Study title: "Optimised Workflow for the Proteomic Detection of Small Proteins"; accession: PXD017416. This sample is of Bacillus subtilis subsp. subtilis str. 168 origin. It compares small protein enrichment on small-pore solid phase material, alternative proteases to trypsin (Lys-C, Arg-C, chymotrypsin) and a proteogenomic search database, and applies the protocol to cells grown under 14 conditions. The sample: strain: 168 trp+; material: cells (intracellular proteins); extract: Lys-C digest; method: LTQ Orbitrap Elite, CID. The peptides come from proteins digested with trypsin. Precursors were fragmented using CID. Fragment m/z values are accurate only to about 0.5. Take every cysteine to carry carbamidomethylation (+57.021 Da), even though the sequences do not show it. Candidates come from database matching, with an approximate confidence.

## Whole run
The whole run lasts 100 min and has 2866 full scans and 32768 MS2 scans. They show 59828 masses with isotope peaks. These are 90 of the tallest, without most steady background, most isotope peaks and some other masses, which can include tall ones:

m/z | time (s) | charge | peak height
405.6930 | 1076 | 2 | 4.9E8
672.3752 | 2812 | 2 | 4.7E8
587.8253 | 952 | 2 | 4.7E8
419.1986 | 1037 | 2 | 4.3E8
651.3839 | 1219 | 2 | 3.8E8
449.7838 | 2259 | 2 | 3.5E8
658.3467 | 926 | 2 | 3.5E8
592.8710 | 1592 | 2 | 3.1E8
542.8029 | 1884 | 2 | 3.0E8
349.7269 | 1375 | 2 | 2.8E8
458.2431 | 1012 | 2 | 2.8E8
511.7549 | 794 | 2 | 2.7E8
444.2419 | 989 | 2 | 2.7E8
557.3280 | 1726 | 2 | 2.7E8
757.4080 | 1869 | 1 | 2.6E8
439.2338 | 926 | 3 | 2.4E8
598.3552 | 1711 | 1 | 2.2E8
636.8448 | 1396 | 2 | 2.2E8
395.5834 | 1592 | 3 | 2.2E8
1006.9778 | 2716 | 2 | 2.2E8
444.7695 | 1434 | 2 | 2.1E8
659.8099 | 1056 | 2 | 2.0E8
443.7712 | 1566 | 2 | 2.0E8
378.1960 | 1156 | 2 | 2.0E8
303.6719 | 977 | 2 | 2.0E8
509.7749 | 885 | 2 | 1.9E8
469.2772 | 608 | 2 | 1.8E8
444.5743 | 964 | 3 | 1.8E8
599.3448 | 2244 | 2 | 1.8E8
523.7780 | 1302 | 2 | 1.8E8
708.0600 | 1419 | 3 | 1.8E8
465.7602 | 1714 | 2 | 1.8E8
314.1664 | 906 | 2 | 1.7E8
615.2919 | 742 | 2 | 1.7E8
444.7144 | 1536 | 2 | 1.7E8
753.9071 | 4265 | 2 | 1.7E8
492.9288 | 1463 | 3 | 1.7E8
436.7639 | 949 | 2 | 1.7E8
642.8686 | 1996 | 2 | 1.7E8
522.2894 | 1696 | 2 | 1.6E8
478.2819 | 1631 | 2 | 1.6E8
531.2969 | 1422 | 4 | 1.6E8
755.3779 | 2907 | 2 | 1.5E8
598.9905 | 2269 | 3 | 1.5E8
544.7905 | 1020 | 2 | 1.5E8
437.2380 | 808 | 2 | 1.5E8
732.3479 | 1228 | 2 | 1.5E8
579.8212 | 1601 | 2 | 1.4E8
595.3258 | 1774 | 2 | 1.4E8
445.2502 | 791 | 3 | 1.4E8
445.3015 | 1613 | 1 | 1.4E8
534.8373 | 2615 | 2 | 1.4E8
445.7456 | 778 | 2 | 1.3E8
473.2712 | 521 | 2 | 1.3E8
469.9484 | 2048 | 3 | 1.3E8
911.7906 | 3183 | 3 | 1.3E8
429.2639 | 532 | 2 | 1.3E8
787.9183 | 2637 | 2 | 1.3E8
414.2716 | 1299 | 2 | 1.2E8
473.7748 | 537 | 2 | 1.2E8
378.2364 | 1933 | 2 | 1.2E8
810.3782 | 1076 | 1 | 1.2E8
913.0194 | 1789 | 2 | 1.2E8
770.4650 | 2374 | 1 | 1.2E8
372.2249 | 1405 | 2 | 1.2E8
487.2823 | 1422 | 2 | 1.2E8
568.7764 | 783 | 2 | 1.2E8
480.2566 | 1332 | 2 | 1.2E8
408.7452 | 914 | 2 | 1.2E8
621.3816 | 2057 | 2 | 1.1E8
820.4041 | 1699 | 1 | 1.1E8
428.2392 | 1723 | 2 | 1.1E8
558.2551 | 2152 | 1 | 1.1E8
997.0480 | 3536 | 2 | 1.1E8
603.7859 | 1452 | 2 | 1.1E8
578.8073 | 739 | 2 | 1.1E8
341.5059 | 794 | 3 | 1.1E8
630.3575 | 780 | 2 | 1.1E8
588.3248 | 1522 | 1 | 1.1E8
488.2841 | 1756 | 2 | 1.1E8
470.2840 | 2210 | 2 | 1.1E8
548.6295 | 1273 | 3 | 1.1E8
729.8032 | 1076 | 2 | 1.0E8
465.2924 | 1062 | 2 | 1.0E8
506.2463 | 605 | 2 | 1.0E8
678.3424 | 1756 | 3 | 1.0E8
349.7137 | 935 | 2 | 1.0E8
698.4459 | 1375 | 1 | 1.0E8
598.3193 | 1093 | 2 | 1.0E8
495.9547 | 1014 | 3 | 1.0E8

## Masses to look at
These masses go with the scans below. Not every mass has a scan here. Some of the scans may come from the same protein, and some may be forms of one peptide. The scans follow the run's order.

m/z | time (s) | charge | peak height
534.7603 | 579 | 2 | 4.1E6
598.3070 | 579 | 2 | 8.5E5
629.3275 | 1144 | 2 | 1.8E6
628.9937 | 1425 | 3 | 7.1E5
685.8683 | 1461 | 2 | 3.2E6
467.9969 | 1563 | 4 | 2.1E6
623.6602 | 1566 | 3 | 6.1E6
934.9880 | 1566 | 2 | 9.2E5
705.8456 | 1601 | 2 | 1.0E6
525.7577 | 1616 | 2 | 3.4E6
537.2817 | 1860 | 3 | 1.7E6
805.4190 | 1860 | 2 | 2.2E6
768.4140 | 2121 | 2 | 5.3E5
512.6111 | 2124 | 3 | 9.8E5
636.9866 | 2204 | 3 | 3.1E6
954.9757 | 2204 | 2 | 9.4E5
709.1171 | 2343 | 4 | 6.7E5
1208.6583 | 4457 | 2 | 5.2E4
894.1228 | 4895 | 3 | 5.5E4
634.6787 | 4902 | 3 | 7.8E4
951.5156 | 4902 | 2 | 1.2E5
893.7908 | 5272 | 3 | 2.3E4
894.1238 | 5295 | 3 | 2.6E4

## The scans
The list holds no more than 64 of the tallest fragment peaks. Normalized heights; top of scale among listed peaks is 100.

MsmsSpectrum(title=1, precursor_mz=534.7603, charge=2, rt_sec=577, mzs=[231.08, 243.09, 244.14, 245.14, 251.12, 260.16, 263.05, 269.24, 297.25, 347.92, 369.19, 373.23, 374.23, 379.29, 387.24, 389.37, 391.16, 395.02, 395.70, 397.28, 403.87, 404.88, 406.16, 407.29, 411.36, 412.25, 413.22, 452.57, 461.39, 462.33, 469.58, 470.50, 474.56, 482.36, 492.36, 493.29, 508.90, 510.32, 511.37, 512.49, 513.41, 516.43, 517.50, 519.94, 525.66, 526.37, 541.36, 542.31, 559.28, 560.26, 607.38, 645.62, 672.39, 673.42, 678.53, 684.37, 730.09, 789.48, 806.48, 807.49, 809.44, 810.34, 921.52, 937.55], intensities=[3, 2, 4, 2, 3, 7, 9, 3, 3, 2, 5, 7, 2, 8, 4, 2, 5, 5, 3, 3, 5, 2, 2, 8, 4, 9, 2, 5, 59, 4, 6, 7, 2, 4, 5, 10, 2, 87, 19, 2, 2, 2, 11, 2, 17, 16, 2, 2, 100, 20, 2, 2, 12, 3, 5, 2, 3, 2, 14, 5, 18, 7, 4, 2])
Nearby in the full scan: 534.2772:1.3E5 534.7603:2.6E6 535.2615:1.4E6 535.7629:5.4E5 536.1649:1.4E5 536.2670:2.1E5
Sequences that fit:
* MKHLPAQDE (99%)
Protein: Serine hydroxymethyltransferase (glyA, P39148)
Fragment assignments:
y2+: 263.05
y3+: 391.16
y5+: 559.28
y6+: 672.39
y7+: 809.44
y8+: 937.55
b2+: 260.16
b3+: 397.28
b4+: 510.32
b5+: 607.38
b6+: 678.53
b7+: 806.48
b8+: 921.52
b8++: 461.39
y3-H2O+: 373.23
y5-H2O+: 541.36
y5-NH3+: 542.31
b3-H2O+: 379.29
b4-H2O+: 492.36
b4-NH3+: 493.29
b7-NH3+: 789.48
a3+: 369.19
a4+: 482.36
p-H2O++: 525.66
b4+ isotope: 511.37
y5+ isotope: 560.26
y6+ isotope: 673.42
b7+ isotope: 807.49
y7+ isotope: 810.34

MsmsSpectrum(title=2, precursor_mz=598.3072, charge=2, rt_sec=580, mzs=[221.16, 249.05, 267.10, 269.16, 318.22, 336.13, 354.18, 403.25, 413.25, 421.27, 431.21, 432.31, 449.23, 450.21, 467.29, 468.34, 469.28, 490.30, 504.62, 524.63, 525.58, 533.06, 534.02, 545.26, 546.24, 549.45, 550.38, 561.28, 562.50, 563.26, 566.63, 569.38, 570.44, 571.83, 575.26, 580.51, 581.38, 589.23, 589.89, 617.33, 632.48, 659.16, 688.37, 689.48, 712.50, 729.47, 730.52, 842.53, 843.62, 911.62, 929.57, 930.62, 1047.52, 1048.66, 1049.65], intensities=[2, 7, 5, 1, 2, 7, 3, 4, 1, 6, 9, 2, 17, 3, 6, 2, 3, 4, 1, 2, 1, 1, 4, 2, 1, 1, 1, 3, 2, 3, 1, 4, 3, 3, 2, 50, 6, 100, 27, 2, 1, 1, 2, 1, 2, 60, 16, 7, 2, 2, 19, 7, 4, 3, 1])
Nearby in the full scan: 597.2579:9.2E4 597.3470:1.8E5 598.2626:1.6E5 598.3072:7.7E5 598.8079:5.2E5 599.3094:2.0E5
Sequences that fit:
* EHSLPAATQNK (99%)
Protein: Amidohydrolase AmhX (amhX, P54983)
Fragment assignments:
y4+: 490.30
y5+: 561.28
y7+: 729.47
y8+: 842.53
y9+: 929.57
y10++: 534.02
b2+: 267.10
b3+: 354.18
b4+: 467.29
b6++: 318.22
y9-H2O+: 911.62
b2-H2O+: 249.05
b3-H2O+: 336.13
b4-H2O+: 449.23
b7-H2O+: 688.37
p-H2O++: 589.23
b4+ isotope: 468.34
b7-H2O+ isotope: 689.48
y7+ isotope: 730.52
y8+ isotope: 843.62
y9+ isotope: 930.62

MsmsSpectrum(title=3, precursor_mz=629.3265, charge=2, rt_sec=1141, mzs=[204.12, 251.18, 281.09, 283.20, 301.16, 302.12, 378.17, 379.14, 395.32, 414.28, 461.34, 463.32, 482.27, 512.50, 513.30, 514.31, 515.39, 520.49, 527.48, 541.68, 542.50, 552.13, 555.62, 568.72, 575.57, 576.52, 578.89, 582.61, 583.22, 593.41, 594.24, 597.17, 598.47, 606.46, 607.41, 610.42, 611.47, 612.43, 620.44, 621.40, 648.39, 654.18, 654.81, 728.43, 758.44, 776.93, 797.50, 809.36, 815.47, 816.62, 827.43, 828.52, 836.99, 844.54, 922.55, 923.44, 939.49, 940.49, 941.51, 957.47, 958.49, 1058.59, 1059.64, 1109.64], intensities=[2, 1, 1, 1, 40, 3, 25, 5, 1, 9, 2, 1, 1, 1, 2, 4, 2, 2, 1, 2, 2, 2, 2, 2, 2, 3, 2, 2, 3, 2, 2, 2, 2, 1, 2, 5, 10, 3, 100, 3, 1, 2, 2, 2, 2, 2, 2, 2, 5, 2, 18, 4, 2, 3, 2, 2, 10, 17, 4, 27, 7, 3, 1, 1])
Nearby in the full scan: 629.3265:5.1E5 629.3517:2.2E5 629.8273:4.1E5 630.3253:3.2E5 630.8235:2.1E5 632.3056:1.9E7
Sequences that fit:
* QAGGESSNIIPGK (99%)
Protein: Amidohydrolase AmhX (amhX, P54983)
Fragment assignments:
y3+: 301.16
y4+: 414.28
y8+: 815.47
y11+: 1058.59
b9+: 844.54
b10+: 957.47
y8-H2O+: 797.50
b6-NH3+: 513.30
b9-NH3+: 827.43
b10-H2O+: 939.49
b10-NH3+: 940.49
p-H2O++: 620.44
y8+ isotope: 816.62
b9-NH3+ isotope: 828.52
b10-NH3+ isotope: 941.51
b10+ isotope: 958.49
y11+ isotope: 1059.64

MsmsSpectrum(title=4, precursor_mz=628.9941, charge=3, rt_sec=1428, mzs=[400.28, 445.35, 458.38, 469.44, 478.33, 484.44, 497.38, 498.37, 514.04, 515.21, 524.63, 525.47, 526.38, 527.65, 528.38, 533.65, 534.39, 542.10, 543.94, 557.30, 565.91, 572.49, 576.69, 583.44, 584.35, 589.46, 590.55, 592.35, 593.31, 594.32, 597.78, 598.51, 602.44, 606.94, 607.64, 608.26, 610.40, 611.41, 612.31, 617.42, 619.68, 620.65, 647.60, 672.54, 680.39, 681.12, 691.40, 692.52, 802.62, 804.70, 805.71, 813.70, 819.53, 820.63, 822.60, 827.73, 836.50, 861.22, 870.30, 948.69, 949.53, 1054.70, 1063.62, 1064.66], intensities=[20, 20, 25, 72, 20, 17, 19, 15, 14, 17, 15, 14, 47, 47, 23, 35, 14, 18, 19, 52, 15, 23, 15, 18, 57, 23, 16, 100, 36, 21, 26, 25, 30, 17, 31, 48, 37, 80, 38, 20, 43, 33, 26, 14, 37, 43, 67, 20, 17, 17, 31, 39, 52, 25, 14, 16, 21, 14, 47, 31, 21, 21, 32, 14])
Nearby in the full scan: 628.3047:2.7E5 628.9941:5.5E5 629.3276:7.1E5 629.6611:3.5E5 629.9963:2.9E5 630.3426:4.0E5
Sequences that fit:
* M[Oxidation]KHLPAQDEQVFNAIK (98%)
Protein: Serine hydroxymethyltransferase (glyA, P39148)
Fragment assignments:
y4+: 445.35
y5+: 592.35
y6+: 691.40
y7+: 819.53
y8+: 948.69
y9+: 1063.62
y12++: 680.39
y14++: 805.71
b4+: 526.38
b7+: 822.60
b8++: 469.44
b9++: 533.65
b10++: 597.78
b11++: 647.60
b14++: 813.70
b15++: 870.30
y5+ isotope: 593.31
y6+ isotope: 692.52
y7+ isotope: 820.63
y8+ isotope: 949.53
y9+ isotope: 1064.66

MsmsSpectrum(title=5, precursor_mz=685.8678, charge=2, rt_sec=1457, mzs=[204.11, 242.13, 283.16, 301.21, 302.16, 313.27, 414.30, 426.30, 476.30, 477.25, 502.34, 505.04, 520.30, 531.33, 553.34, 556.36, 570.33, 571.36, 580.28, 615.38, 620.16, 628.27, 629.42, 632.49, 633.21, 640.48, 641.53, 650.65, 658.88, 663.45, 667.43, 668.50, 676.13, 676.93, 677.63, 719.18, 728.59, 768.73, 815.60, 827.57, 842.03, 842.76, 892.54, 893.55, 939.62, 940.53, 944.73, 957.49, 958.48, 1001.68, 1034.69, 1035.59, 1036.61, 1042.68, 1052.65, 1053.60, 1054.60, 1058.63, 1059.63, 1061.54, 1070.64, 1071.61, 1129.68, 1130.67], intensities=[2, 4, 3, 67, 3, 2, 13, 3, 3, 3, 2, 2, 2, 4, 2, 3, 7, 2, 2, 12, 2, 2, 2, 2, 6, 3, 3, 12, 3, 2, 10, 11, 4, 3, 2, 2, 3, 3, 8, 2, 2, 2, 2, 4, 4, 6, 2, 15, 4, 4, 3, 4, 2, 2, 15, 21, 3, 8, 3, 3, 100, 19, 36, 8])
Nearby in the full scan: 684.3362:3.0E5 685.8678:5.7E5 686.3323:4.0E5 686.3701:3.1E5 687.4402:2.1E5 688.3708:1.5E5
Relative to scan 3, the neutral mass is about 113.08 Da heavier. Recurring here: that scan's y3+, y4+, y8+ and y11+. Moved by the same mass: that scan's b9+ to 957.49 (b10+ here), b10+ to 1070.64 (b11+ here).
Sequences that fit:
* LQAGGESSNIIPGK (99%)
Protein: Amidohydrolase AmhX (amhX, P54983)
Fragment assignments:
y2+: 204.11
y3+: 301.21
y4+: 414.30
y6+: 641.53
y7+: 728.59
y8+: 815.60
y10+: 1001.68
y11+: 1058.63
y12+: 1129.68
b2+: 242.13
b3+: 313.27
b6+: 556.36
b10+: 957.49
b11+: 1070.64
y3-H2O+: 283.16
b10-H2O+: 939.62
b10-NH3+: 940.53
b11-H2O+: 1052.65
b11-NH3+: 1053.60
a7+: 615.38
b10+ isotope: 958.48
b11-NH3+ isotope: 1054.60
y11+ isotope: 1059.63
b11+ isotope: 1071.61
y12+ isotope: 1130.67

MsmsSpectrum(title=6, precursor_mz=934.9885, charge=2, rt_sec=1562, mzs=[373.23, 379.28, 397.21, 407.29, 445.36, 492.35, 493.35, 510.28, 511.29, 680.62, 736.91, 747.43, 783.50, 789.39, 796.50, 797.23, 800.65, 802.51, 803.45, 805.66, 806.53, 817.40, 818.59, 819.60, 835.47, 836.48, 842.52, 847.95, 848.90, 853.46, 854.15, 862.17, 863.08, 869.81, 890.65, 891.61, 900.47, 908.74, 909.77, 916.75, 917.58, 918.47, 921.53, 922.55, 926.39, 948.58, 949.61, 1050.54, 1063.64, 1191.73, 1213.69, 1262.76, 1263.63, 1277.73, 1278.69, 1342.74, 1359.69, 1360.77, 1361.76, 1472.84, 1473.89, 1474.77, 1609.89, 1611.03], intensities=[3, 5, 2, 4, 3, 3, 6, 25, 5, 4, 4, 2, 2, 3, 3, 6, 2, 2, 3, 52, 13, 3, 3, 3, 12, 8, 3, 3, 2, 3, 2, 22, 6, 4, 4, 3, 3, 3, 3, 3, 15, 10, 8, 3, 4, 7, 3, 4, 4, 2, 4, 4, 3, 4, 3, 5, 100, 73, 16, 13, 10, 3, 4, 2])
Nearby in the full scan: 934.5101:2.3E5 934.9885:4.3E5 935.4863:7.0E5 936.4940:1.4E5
Compared with scan 4, the neutral mass is about 16.00 Da lighter. Shared peaks include that scan's y4+, y7+, y8+ and y9+. Moved by the same mass, divided by the ion's charge: that scan's b4+ to 510.28, b7+ to 806.53, b15++ to 862.17.
Sequences that fit:
* MKHLPAQDEQVFNAIK (99%)
Protein: Serine hydroxymethyltransferase (glyA, P39148)
Fragment assignments:
y4+: 445.36
y7+: 819.60
y8+: 948.58
y9+: 1063.64
y10+: 1191.73
y11+: 1262.76
y12+: 1359.69
y13+: 1472.84
y13++: 736.91
b3+: 397.21
b4+: 510.28
b7+: 806.53
b8+: 921.53
b9+: 1050.54
b11+: 1277.73
b15++: 862.17
y7-NH3+: 802.51
y12-NH3+: 1342.74
b3-H2O+: 379.28
b4-H2O+: 492.35
b4-NH3+: 493.35
b7-NH3+: 789.39
y14++ or b14++: 805.66
b4+ isotope: 511.29
b8+ isotope: 922.55
y8+ isotope: 949.61
y11+ isotope: 1263.63
b11+ isotope: 1278.69
y12+ isotope: 1360.77
y13+ isotope: 1473.89

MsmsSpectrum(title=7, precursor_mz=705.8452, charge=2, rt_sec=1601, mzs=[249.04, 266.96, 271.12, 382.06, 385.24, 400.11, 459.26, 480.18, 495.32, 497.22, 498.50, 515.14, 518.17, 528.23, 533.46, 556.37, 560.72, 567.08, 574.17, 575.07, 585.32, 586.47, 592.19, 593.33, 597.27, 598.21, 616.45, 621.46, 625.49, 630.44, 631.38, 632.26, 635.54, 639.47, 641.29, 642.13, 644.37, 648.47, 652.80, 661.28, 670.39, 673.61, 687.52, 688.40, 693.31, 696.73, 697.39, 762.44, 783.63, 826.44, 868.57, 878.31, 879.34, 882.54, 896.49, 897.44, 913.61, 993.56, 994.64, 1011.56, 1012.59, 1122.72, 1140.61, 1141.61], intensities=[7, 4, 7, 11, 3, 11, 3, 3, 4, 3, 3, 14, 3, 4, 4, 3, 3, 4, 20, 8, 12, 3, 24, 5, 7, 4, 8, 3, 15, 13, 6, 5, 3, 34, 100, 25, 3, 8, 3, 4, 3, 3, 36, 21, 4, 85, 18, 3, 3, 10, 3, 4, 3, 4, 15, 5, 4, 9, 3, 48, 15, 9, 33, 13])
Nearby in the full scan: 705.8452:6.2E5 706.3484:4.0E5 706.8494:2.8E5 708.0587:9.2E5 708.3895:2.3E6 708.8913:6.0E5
Sequences that fit:
* EVRLSPTIDEHD (99%)
Protein: Translation initiation factor IF-3 (infC, P55872)
Fragment assignments:
y2+: 271.12
y3+: 400.11
y4+: 515.14
y7+: 826.44
y11++: 641.29
b3+: 385.24
b5+: 585.32
b8+: 896.49
b9+: 1011.56
b10+: 1140.61
b11++: 639.47
y3-H2O+: 382.06
b4-H2O+: 480.18
b9-H2O+: 993.56
b10-H2O+: 1122.72
p-H2O++: 696.73
b5+ isotope: 586.47
b8+ isotope: 897.44
b9+ isotope: 1012.59
b10+ isotope: 1141.61

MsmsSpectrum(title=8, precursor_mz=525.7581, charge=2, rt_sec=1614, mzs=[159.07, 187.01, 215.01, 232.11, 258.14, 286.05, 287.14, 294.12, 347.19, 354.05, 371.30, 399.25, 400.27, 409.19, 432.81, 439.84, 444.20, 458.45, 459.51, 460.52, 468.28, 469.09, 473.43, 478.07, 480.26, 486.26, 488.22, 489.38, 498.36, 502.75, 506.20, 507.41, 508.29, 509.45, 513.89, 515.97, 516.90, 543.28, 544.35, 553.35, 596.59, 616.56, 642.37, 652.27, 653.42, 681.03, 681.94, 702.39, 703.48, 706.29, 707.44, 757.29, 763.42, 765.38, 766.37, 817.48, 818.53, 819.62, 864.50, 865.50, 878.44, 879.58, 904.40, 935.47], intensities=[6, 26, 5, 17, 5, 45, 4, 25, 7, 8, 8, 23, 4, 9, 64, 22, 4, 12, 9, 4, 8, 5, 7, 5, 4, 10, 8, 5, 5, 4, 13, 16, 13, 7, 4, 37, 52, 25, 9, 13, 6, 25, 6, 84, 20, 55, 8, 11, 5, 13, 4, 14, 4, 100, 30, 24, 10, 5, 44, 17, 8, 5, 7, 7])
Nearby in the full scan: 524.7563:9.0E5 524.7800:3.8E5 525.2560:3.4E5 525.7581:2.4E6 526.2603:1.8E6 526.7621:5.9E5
Sequences that fit:
* GEVLQDDFK (99%)
Protein: Serine hydroxymethyltransferase (glyA, P39148)
Fragment assignments:
y2+: 294.12
y3+: 409.19
y5+: 652.27
y6+: 765.38
y7+: 864.50
y7++: 432.81
b2+: 187.01
b3+: 286.05
b4+: 399.25
b6+: 642.37
b7+: 757.29
b8+: 904.40
y4-H2O+: 506.20
a2+: 159.07
a3+: 258.14
p-H2O++: 516.90
b4+ isotope: 400.27
y5+ isotope: 653.42
y6+ isotope: 766.37
y7+ isotope: 865.50

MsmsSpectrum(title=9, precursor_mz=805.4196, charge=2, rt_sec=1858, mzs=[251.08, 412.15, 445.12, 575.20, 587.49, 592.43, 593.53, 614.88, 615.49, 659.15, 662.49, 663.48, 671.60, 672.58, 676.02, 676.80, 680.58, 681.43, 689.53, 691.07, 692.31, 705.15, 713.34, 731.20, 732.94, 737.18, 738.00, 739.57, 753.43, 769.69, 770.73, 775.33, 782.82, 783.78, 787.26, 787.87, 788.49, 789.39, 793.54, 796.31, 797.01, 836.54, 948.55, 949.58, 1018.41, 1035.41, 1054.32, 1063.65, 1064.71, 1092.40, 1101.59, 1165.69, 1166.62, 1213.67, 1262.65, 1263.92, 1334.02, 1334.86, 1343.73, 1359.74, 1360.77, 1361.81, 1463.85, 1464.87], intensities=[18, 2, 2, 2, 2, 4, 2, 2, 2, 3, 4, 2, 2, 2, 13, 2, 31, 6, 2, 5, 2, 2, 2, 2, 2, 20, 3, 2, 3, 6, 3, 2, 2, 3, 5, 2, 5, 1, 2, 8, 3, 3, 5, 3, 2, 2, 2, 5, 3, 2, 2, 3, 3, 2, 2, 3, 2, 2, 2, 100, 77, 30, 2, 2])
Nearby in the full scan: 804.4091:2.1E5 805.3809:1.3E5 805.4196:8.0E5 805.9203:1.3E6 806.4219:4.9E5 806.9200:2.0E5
Relative to scan 6, the neutral mass is about 259.14 Da lighter. Shared peaks include that scan's y8+, y9+, y12+ and y13++. Shifted by that mass: scan 6's b4+ to 251.08 (b2+ here), b8+ to 662.49 (b6+ here), b11+ to 1018.41 (b9+ here).
Sequences that fit:
* HLPAQDEQVFNAIK (99%)
Protein: Serine hydroxymethyltransferase (glyA, P39148)
Fragment assignments:
y5+: 592.43
y8+: 948.55
y9+: 1063.65
y12+: 1359.74
y12++: 680.58
y13++: 737.18
b2+: 251.08
b6+: 662.49
b9+: 1018.41
b10+: 1165.69
b12++: 676.02
b6+ isotope: 663.48
y8+ isotope: 949.58
y9+ isotope: 1064.71
y12+ isotope: 1360.77

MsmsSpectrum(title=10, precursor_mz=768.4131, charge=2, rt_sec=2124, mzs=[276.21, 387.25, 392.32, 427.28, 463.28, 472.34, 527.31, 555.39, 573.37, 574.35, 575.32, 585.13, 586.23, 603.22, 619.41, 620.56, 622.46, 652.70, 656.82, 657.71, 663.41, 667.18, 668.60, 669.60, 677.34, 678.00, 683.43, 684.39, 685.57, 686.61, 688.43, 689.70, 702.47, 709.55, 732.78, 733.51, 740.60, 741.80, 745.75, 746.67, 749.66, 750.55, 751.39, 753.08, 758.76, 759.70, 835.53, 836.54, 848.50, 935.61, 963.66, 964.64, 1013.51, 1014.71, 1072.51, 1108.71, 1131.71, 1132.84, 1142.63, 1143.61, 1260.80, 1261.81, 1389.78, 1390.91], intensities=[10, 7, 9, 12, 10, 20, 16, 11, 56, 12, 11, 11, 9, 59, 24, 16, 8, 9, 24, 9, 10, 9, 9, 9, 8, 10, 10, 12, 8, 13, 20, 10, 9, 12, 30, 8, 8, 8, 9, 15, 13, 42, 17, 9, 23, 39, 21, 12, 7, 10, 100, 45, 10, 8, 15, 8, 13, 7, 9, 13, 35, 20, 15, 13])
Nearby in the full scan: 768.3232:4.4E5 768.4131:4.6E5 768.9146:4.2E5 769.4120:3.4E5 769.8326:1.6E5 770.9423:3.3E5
Sequences that fit:
* GTIRFIFQPAEEK (99%)
Protein: Amidohydrolase AmhX (amhX, P54983)
Fragment assignments:
y2+: 276.21
y5+: 573.37
y7+: 848.50
y9+: 1108.71
y11++: 689.70
b6+: 688.43
b7+: 835.53
b8+: 963.66
b10+: 1131.71
b11+: 1260.80
b12+: 1389.78
y3-H2O+: 387.25
y6-H2O+: 683.43
y6-NH3+: 684.39
a8+: 935.61
p-H2O++: 759.70
y5+ isotope: 574.35
b7+ isotope: 836.54
b8+ isotope: 964.64
b10+ isotope: 1132.84
b11+ isotope: 1261.81
b12+ isotope: 1390.91

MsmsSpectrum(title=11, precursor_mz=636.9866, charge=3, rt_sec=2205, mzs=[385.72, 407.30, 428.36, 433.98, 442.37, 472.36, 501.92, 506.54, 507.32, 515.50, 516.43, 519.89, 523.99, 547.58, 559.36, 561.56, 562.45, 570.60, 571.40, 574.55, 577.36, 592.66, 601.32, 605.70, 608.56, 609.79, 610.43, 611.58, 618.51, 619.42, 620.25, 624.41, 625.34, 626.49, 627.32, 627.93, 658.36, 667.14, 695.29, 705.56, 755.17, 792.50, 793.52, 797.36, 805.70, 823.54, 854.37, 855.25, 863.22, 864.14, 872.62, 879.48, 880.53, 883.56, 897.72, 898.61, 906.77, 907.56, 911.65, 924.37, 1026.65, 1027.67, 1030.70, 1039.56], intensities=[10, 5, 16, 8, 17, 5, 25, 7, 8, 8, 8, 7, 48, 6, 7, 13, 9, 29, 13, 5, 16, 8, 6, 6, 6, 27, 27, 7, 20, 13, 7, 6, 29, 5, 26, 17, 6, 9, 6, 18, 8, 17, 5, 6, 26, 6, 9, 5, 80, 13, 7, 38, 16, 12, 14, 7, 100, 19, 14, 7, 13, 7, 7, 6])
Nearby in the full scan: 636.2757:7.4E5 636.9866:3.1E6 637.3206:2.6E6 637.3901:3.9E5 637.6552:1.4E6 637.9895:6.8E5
Sequences that fit:
* PSDTVRNLFSSQGIMEK (99%)
Protein: Small ribosomal subunit protein bS16 (rpsP, P21474)
Fragment assignments:
y3+: 407.30
y5+: 577.36
y7+: 792.50
y8+: 879.48
y9+: 1026.65
y10++: 570.60
y11++: 627.32
y13++: 755.17
y14++: 805.70
y15++: 863.22
y16++: 906.77
b7++: 385.72
b8+: 883.56
b8++: 442.37
b9+: 1030.70
b12++: 667.14
y11-H2O++: 618.51
y6+ or y12++: 705.56
y7+ isotope: 793.52
y8+ isotope: 880.53
y9+ isotope: 1027.67

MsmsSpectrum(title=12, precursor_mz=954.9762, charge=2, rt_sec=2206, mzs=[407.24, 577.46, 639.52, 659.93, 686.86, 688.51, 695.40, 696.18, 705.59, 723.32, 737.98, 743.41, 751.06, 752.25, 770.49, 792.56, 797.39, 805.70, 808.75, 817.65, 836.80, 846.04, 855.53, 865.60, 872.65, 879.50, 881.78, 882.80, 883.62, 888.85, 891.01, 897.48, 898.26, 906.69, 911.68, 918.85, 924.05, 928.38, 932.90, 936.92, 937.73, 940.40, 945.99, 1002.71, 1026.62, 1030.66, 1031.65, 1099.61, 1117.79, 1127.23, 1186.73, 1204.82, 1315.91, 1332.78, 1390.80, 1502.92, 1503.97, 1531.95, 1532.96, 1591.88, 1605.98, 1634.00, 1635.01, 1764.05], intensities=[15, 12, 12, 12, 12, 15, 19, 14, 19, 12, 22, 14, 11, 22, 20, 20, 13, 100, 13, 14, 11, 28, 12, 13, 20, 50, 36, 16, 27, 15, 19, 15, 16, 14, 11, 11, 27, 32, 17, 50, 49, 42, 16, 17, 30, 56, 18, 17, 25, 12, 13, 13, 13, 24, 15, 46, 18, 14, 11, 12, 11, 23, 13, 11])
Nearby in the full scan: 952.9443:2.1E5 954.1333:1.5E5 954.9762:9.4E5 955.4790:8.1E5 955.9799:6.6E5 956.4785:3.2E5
The same neutral mass as scan 11, in a different charge state and at about the same time. The peaks in common include that scan's b9+, y3+, y5+, y7+, y8+, y9+, y14++ and y16++.
Sequences that fit:
* PSDTVRNLFSSQGIMEK (99%)
Protein: Small ribosomal subunit protein bS16 (rpsP, P21474)
Fragment assignments:
y3+: 407.24
y5+: 577.46
y6+: 705.59
y7+: 792.56
y8+: 879.50
y9+: 1026.62
y14++: 805.70
y16++: 906.69
b7+: 770.49
b8+: 883.62
b9+: 1030.66
b10+: 1117.79
b11+: 1204.82
b12+: 1332.78
b14+: 1502.92
b14++: 752.25
b15+: 1634.00
b15++: 817.65
y6-NH3+: 688.51
b6-NH3+: 639.52
b8-H2O+: 865.60
b10-H2O+: 1099.61
b11-H2O+: 1186.73
a9+: 1002.71
a15+: 1605.98
p-H2O++: 945.99
b9+ isotope: 1031.65
b14+ isotope: 1503.97
b15+ isotope: 1635.01

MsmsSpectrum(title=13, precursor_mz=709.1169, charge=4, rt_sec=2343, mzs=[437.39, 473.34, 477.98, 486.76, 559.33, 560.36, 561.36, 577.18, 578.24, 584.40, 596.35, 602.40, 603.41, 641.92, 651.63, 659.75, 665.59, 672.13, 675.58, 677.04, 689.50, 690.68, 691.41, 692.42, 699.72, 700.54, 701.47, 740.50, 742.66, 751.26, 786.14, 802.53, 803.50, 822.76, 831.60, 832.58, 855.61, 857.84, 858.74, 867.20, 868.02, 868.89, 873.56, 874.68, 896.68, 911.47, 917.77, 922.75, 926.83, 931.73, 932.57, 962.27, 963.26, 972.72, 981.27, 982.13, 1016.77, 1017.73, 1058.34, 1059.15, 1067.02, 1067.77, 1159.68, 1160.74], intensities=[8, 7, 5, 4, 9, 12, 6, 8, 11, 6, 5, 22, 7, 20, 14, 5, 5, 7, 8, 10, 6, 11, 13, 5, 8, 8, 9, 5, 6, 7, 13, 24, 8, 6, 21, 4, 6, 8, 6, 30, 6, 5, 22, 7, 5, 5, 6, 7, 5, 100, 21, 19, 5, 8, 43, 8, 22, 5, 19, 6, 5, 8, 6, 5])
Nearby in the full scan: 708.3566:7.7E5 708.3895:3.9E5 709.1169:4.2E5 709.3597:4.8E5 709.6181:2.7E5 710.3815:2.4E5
Sequences that fit:
* EIGQRVLDRFSEACAEVATVETKPK (99%)
Protein: Translation initiation factor IF-3 (infC, P55872)
Fragment assignments:
y4+: 473.34
y5+: 602.40
y6+: 701.47
y7+: 802.53
y8+: 873.56
y8++: 437.39
y17++: 962.27
y17+++: 641.92
b8+: 911.47
b11++: 651.63
b14++: 831.60
b15++: 867.20
b16++: 931.73
b17++: 981.27
b18++: 1016.77
y8-H2O+: 855.61
b19-H2O++: 1058.34
y5+ isotope: 603.41
y7+ isotope: 803.50
y8+ isotope: 874.68

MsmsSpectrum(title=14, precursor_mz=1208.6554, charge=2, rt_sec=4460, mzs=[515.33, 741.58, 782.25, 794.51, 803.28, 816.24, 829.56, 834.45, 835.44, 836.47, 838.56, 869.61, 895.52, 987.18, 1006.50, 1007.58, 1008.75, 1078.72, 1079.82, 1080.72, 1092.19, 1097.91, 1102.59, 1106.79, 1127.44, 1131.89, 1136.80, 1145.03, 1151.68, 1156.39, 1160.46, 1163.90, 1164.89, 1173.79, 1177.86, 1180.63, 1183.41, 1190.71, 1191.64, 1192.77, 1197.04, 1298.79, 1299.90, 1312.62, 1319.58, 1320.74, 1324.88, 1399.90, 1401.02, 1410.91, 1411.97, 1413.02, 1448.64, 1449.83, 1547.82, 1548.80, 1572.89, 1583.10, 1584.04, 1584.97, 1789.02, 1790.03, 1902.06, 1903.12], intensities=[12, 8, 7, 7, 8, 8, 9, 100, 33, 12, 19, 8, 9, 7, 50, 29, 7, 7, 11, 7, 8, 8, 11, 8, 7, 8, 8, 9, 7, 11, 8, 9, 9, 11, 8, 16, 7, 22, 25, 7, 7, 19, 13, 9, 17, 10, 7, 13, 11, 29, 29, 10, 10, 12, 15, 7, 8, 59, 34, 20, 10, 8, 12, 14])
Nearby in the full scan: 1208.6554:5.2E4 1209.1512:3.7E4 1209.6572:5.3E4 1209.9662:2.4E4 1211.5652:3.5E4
Sequences that fit:
* AVTSRGFDGDALEEVGAIIALALK (99%)
Protein: Serine hydroxymethyltransferase (glyA, P39148)
Fragment assignments:
y7+: 741.58
y9+: 869.61
y11+: 1097.91
y14+: 1410.91
y16+: 1583.10
y19+: 1902.06
b8+: 834.45
b10+: 1006.50
b12+: 1190.71
b13+: 1319.58
b14+: 1448.64
b15+: 1547.82
b17++: 838.56
b18+: 1789.02
b20++: 987.18
y11-H2O+: 1079.82
b5+ or y5+: 515.33
b8+ isotope: 835.44
b10+ isotope: 1007.58
b13+ isotope: 1320.74
y14+ isotope: 1411.97
b15+ isotope: 1548.80
y16+ isotope: 1584.04
b18+ isotope: 1790.03
y19+ isotope: 1903.12

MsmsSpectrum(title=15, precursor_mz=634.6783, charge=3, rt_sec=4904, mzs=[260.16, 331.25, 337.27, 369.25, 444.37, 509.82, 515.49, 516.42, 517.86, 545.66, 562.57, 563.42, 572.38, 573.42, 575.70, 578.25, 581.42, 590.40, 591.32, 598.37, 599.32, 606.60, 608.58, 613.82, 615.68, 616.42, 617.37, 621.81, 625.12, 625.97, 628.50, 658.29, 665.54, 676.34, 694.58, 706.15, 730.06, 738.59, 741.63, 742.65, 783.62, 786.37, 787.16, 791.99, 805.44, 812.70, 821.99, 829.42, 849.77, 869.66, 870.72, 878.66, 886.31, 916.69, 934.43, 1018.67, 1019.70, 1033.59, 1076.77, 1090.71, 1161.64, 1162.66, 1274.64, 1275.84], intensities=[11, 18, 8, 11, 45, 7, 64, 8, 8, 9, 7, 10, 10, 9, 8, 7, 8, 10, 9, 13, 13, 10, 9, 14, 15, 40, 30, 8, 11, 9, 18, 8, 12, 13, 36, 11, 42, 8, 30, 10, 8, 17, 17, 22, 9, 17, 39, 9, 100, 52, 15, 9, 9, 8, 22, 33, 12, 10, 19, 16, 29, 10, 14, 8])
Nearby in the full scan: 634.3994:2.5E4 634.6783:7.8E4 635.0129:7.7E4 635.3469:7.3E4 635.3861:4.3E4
Against scan 14, the neutral mass is about 514.28 Da lighter. Recurring here: that scan's y7+ and y9+. Moved by the same mass, divided by the ion's charge: that scan's b12+ to 676.34 (b7+ here), b13+ to 805.44 (b8+ here), b14+ to 934.43 (b9+ here), b15+ to 1033.59 (b10+ here), b17++ to 581.42 (b12++ here).
Sequences that fit:
* GFDGDALEEVGAIIALALK (99%)
Protein: Serine hydroxymethyltransferase (glyA, P39148)
Fragment assignments:
y2+: 260.16
y3+: 331.25
y4+: 444.37
y5+: 515.49
y6+: 628.50
y7+: 741.63
y8+: 812.70
y9+: 869.66
y12++: 613.82
y14++: 706.15
y16++: 791.99
y17++: 849.77
b6+: 563.42
b7+: 676.34
b8+: 805.44
b9+: 934.43
b10+: 1033.59
b12+: 1161.64
b12++: 581.42
b13+: 1274.64
b14++: 694.58
b15++: 730.06
b16++: 786.37
b17++: 821.99
b18++: 878.66
b7-H2O+: 658.29
b12-H2O++: 572.38
y5+ isotope: 516.42
y7+ isotope: 742.65
y9+ isotope: 870.72
b12+ isotope: 1162.66

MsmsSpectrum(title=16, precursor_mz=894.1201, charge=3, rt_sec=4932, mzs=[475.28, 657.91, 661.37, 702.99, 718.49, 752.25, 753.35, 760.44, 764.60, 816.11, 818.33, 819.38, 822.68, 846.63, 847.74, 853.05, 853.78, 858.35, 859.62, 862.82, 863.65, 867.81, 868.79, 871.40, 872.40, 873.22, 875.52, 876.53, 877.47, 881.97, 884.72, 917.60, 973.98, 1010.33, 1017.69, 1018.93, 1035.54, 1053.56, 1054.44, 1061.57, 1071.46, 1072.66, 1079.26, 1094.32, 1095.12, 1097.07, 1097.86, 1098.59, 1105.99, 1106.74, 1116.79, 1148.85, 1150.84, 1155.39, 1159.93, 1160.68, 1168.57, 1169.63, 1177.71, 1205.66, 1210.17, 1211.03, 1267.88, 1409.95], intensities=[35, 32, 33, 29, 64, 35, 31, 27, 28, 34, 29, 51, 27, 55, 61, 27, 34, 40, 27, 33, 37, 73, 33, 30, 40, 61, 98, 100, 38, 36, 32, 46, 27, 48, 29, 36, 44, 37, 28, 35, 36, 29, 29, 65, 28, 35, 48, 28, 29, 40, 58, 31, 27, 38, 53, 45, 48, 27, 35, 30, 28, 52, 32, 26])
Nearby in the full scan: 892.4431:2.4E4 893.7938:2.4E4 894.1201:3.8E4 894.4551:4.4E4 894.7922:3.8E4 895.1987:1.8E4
Sequences that fit:
* IELIASENFVSEAVMEAQGSVLTNK picked at isotope +1 (50%)
* IELIASEN[Deamidated]FVSEAVMEAQGSVLTNK (30%)
* something unlisted (20%)
Either deamidation, or the instrument picked a heavier isotope.
Protein: Serine hydroxymethyltransferase (glyA, P39148), if the peptide is right
Fragment assignments (first sequence):
y4+: 475.28
y6+: 661.37
y7+: 718.49
y8+: 846.63
y9+: 917.60
y11+: 1177.71
y21++: 1105.99
b9+: 1017.69
b10+: 1116.79
b14++: 752.25
b16++: 881.97
b19++: 1010.33
b20++: 1053.56
b22++: 1159.93
b10-H2O+: 1098.59
b22-H2O++: 1150.84
b23++ or y23-H2O++: 1210.17

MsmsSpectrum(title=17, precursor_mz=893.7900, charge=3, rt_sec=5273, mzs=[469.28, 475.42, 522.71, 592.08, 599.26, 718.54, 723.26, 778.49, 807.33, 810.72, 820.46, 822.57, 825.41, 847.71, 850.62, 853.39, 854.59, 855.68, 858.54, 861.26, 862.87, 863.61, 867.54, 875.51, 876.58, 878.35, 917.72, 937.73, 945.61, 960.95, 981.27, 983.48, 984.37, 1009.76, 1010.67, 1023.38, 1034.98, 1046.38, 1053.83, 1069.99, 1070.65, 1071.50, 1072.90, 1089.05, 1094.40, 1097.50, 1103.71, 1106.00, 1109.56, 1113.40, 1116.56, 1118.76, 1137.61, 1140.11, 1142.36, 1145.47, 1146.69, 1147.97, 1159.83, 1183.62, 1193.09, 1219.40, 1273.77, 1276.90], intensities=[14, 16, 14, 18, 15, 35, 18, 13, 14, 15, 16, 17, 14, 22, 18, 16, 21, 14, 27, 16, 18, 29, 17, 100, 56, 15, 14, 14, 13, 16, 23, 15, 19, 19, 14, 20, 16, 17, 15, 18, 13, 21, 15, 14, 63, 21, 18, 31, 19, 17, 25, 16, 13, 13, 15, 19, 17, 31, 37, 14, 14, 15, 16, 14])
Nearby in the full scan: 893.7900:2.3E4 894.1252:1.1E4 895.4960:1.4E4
Sequences that fit:
* IELIASENFVSEAVMEAQGSVLTNK (90%)
Protein: Serine hydroxymethyltransferase (glyA, P39148)
Fragment assignments:
y4+: 475.42
y7+: 718.54
y10+: 1046.38
y20++: 1070.65
y21++: 1106.00
y23++: 1219.40
b4+: 469.28
b10+: 1116.56
b20++: 1053.83
b22++: 1159.83
b8-NH3+: 853.39
b21-H2O++: 1094.40
b17++ or y9+: 917.72

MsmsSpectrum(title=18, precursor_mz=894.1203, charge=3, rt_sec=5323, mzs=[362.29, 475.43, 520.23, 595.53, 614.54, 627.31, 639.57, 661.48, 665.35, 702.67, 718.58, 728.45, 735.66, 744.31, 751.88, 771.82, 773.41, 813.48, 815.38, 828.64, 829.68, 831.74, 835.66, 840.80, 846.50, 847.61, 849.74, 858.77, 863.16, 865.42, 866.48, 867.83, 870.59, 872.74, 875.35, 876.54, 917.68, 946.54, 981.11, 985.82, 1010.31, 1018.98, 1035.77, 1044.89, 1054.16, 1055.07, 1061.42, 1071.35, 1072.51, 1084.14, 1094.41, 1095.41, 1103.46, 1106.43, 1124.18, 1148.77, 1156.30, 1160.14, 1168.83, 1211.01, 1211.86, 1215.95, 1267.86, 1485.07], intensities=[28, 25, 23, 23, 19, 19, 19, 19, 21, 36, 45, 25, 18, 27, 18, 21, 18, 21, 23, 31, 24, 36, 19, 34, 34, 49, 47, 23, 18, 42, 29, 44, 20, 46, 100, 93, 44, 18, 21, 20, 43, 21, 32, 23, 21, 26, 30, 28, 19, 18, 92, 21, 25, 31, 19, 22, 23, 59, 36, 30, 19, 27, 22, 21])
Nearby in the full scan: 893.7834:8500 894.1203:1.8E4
Sequences that fit:
* IELIASENFVSEAVMEAQ[Deamidated]GSVLTNK (40%)
* IELIASEN[Deamidated]FVSEAVMEAQGSVLTNK (20%)
* IELIASENFVSEAVMEAQGSVLTNK picked at isotope +1 (10%)
* something unlisted (30%)
Protein: Serine hydroxymethyltransferase (glyA, P39148), if the peptide is right
Fragment assignments (first sequence):
y3+: 362.29
y4+: 475.43
y6+: 661.48
y7+: 718.58
y8+: 847.61
y12++: 639.57
y20++: 1071.35
y21++: 1106.43
b6+: 627.31
b8+: 870.59
b13++: 702.67
b14++: 751.88
b17++: 917.68
b20++: 1054.16
b22++: 1160.14
b23++: 1211.01
b24++: 1267.86

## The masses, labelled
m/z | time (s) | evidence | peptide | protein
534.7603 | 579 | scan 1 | MKHLPAQDE | glyA
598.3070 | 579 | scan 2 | EHSLPAATQNK | amhX
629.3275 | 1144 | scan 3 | QAGGESSNIIPGK | amhX
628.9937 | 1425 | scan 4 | M[Oxidation]KHLPAQDEQVFNAIK | glyA
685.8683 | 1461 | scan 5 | LQAGGESSNIIPGK | amhX
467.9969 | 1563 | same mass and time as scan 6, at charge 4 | MKHLPAQDEQVFNAIK | glyA
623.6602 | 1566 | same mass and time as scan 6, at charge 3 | MKHLPAQDEQVFNAIK | glyA
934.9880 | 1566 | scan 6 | MKHLPAQDEQVFNAIK | glyA
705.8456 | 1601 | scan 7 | EVRLSPTIDEHD | infC
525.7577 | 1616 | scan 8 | GEVLQDDFK | glyA
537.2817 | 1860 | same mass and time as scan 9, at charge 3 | HLPAQDEQVFNAIK | glyA
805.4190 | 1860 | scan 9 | HLPAQDEQVFNAIK | glyA
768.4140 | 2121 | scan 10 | GTIRFIFQPAEEK | amhX
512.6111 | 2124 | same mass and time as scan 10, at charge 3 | GTIRFIFQPAEEK | amhX
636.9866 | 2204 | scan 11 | PSDTVRNLFSSQGIMEK | rpsP
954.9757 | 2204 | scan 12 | PSDTVRNLFSSQGIMEK | rpsP
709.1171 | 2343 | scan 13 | EIGQRVLDRFSEACAEVATVETKPK | infC
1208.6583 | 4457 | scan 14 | AVTSRGFDGDALEEVGAIIALALK | glyA
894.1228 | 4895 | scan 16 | IELIASENFVSEAVMEAQGSVLTNK picked at isotope +1 (only a guess) | glyA, if the peptide is right
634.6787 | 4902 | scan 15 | GFDGDALEEVGAIIALALK | glyA
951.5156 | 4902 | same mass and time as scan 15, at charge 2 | GFDGDALEEVGAIIALALK | glyA
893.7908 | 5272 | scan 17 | IELIASENFVSEAVMEAQGSVLTNK | glyA
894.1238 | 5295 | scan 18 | IELIASENFVSEAVMEAQ[Deamidated]GSVLTNK (only a guess) | glyA, if the peptide is right

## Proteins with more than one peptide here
- Scans 1, 4, 6, 8, 9, 14, 15 and 17: 7 peptides of Serine hydroxymethyltransferase (glyA, P39148). These scans cover residues 1-16, 26-50, 271-279 and 362-385 of its 415 residues. Scans 16 and 18 may belong here too.
- Scans 2, 3, 5 and 10: 4 peptides of Amidohydrolase AmhX (amhX, P54983). These scans cover residues 115-127, 223-236 and 278-288 of its 383 residues.
- Scans 7 and 13: 2 peptides of Translation initiation factor IF-3 (infC, P55872). These scans cover residues 88-99 and 132-156 of its 173 residues.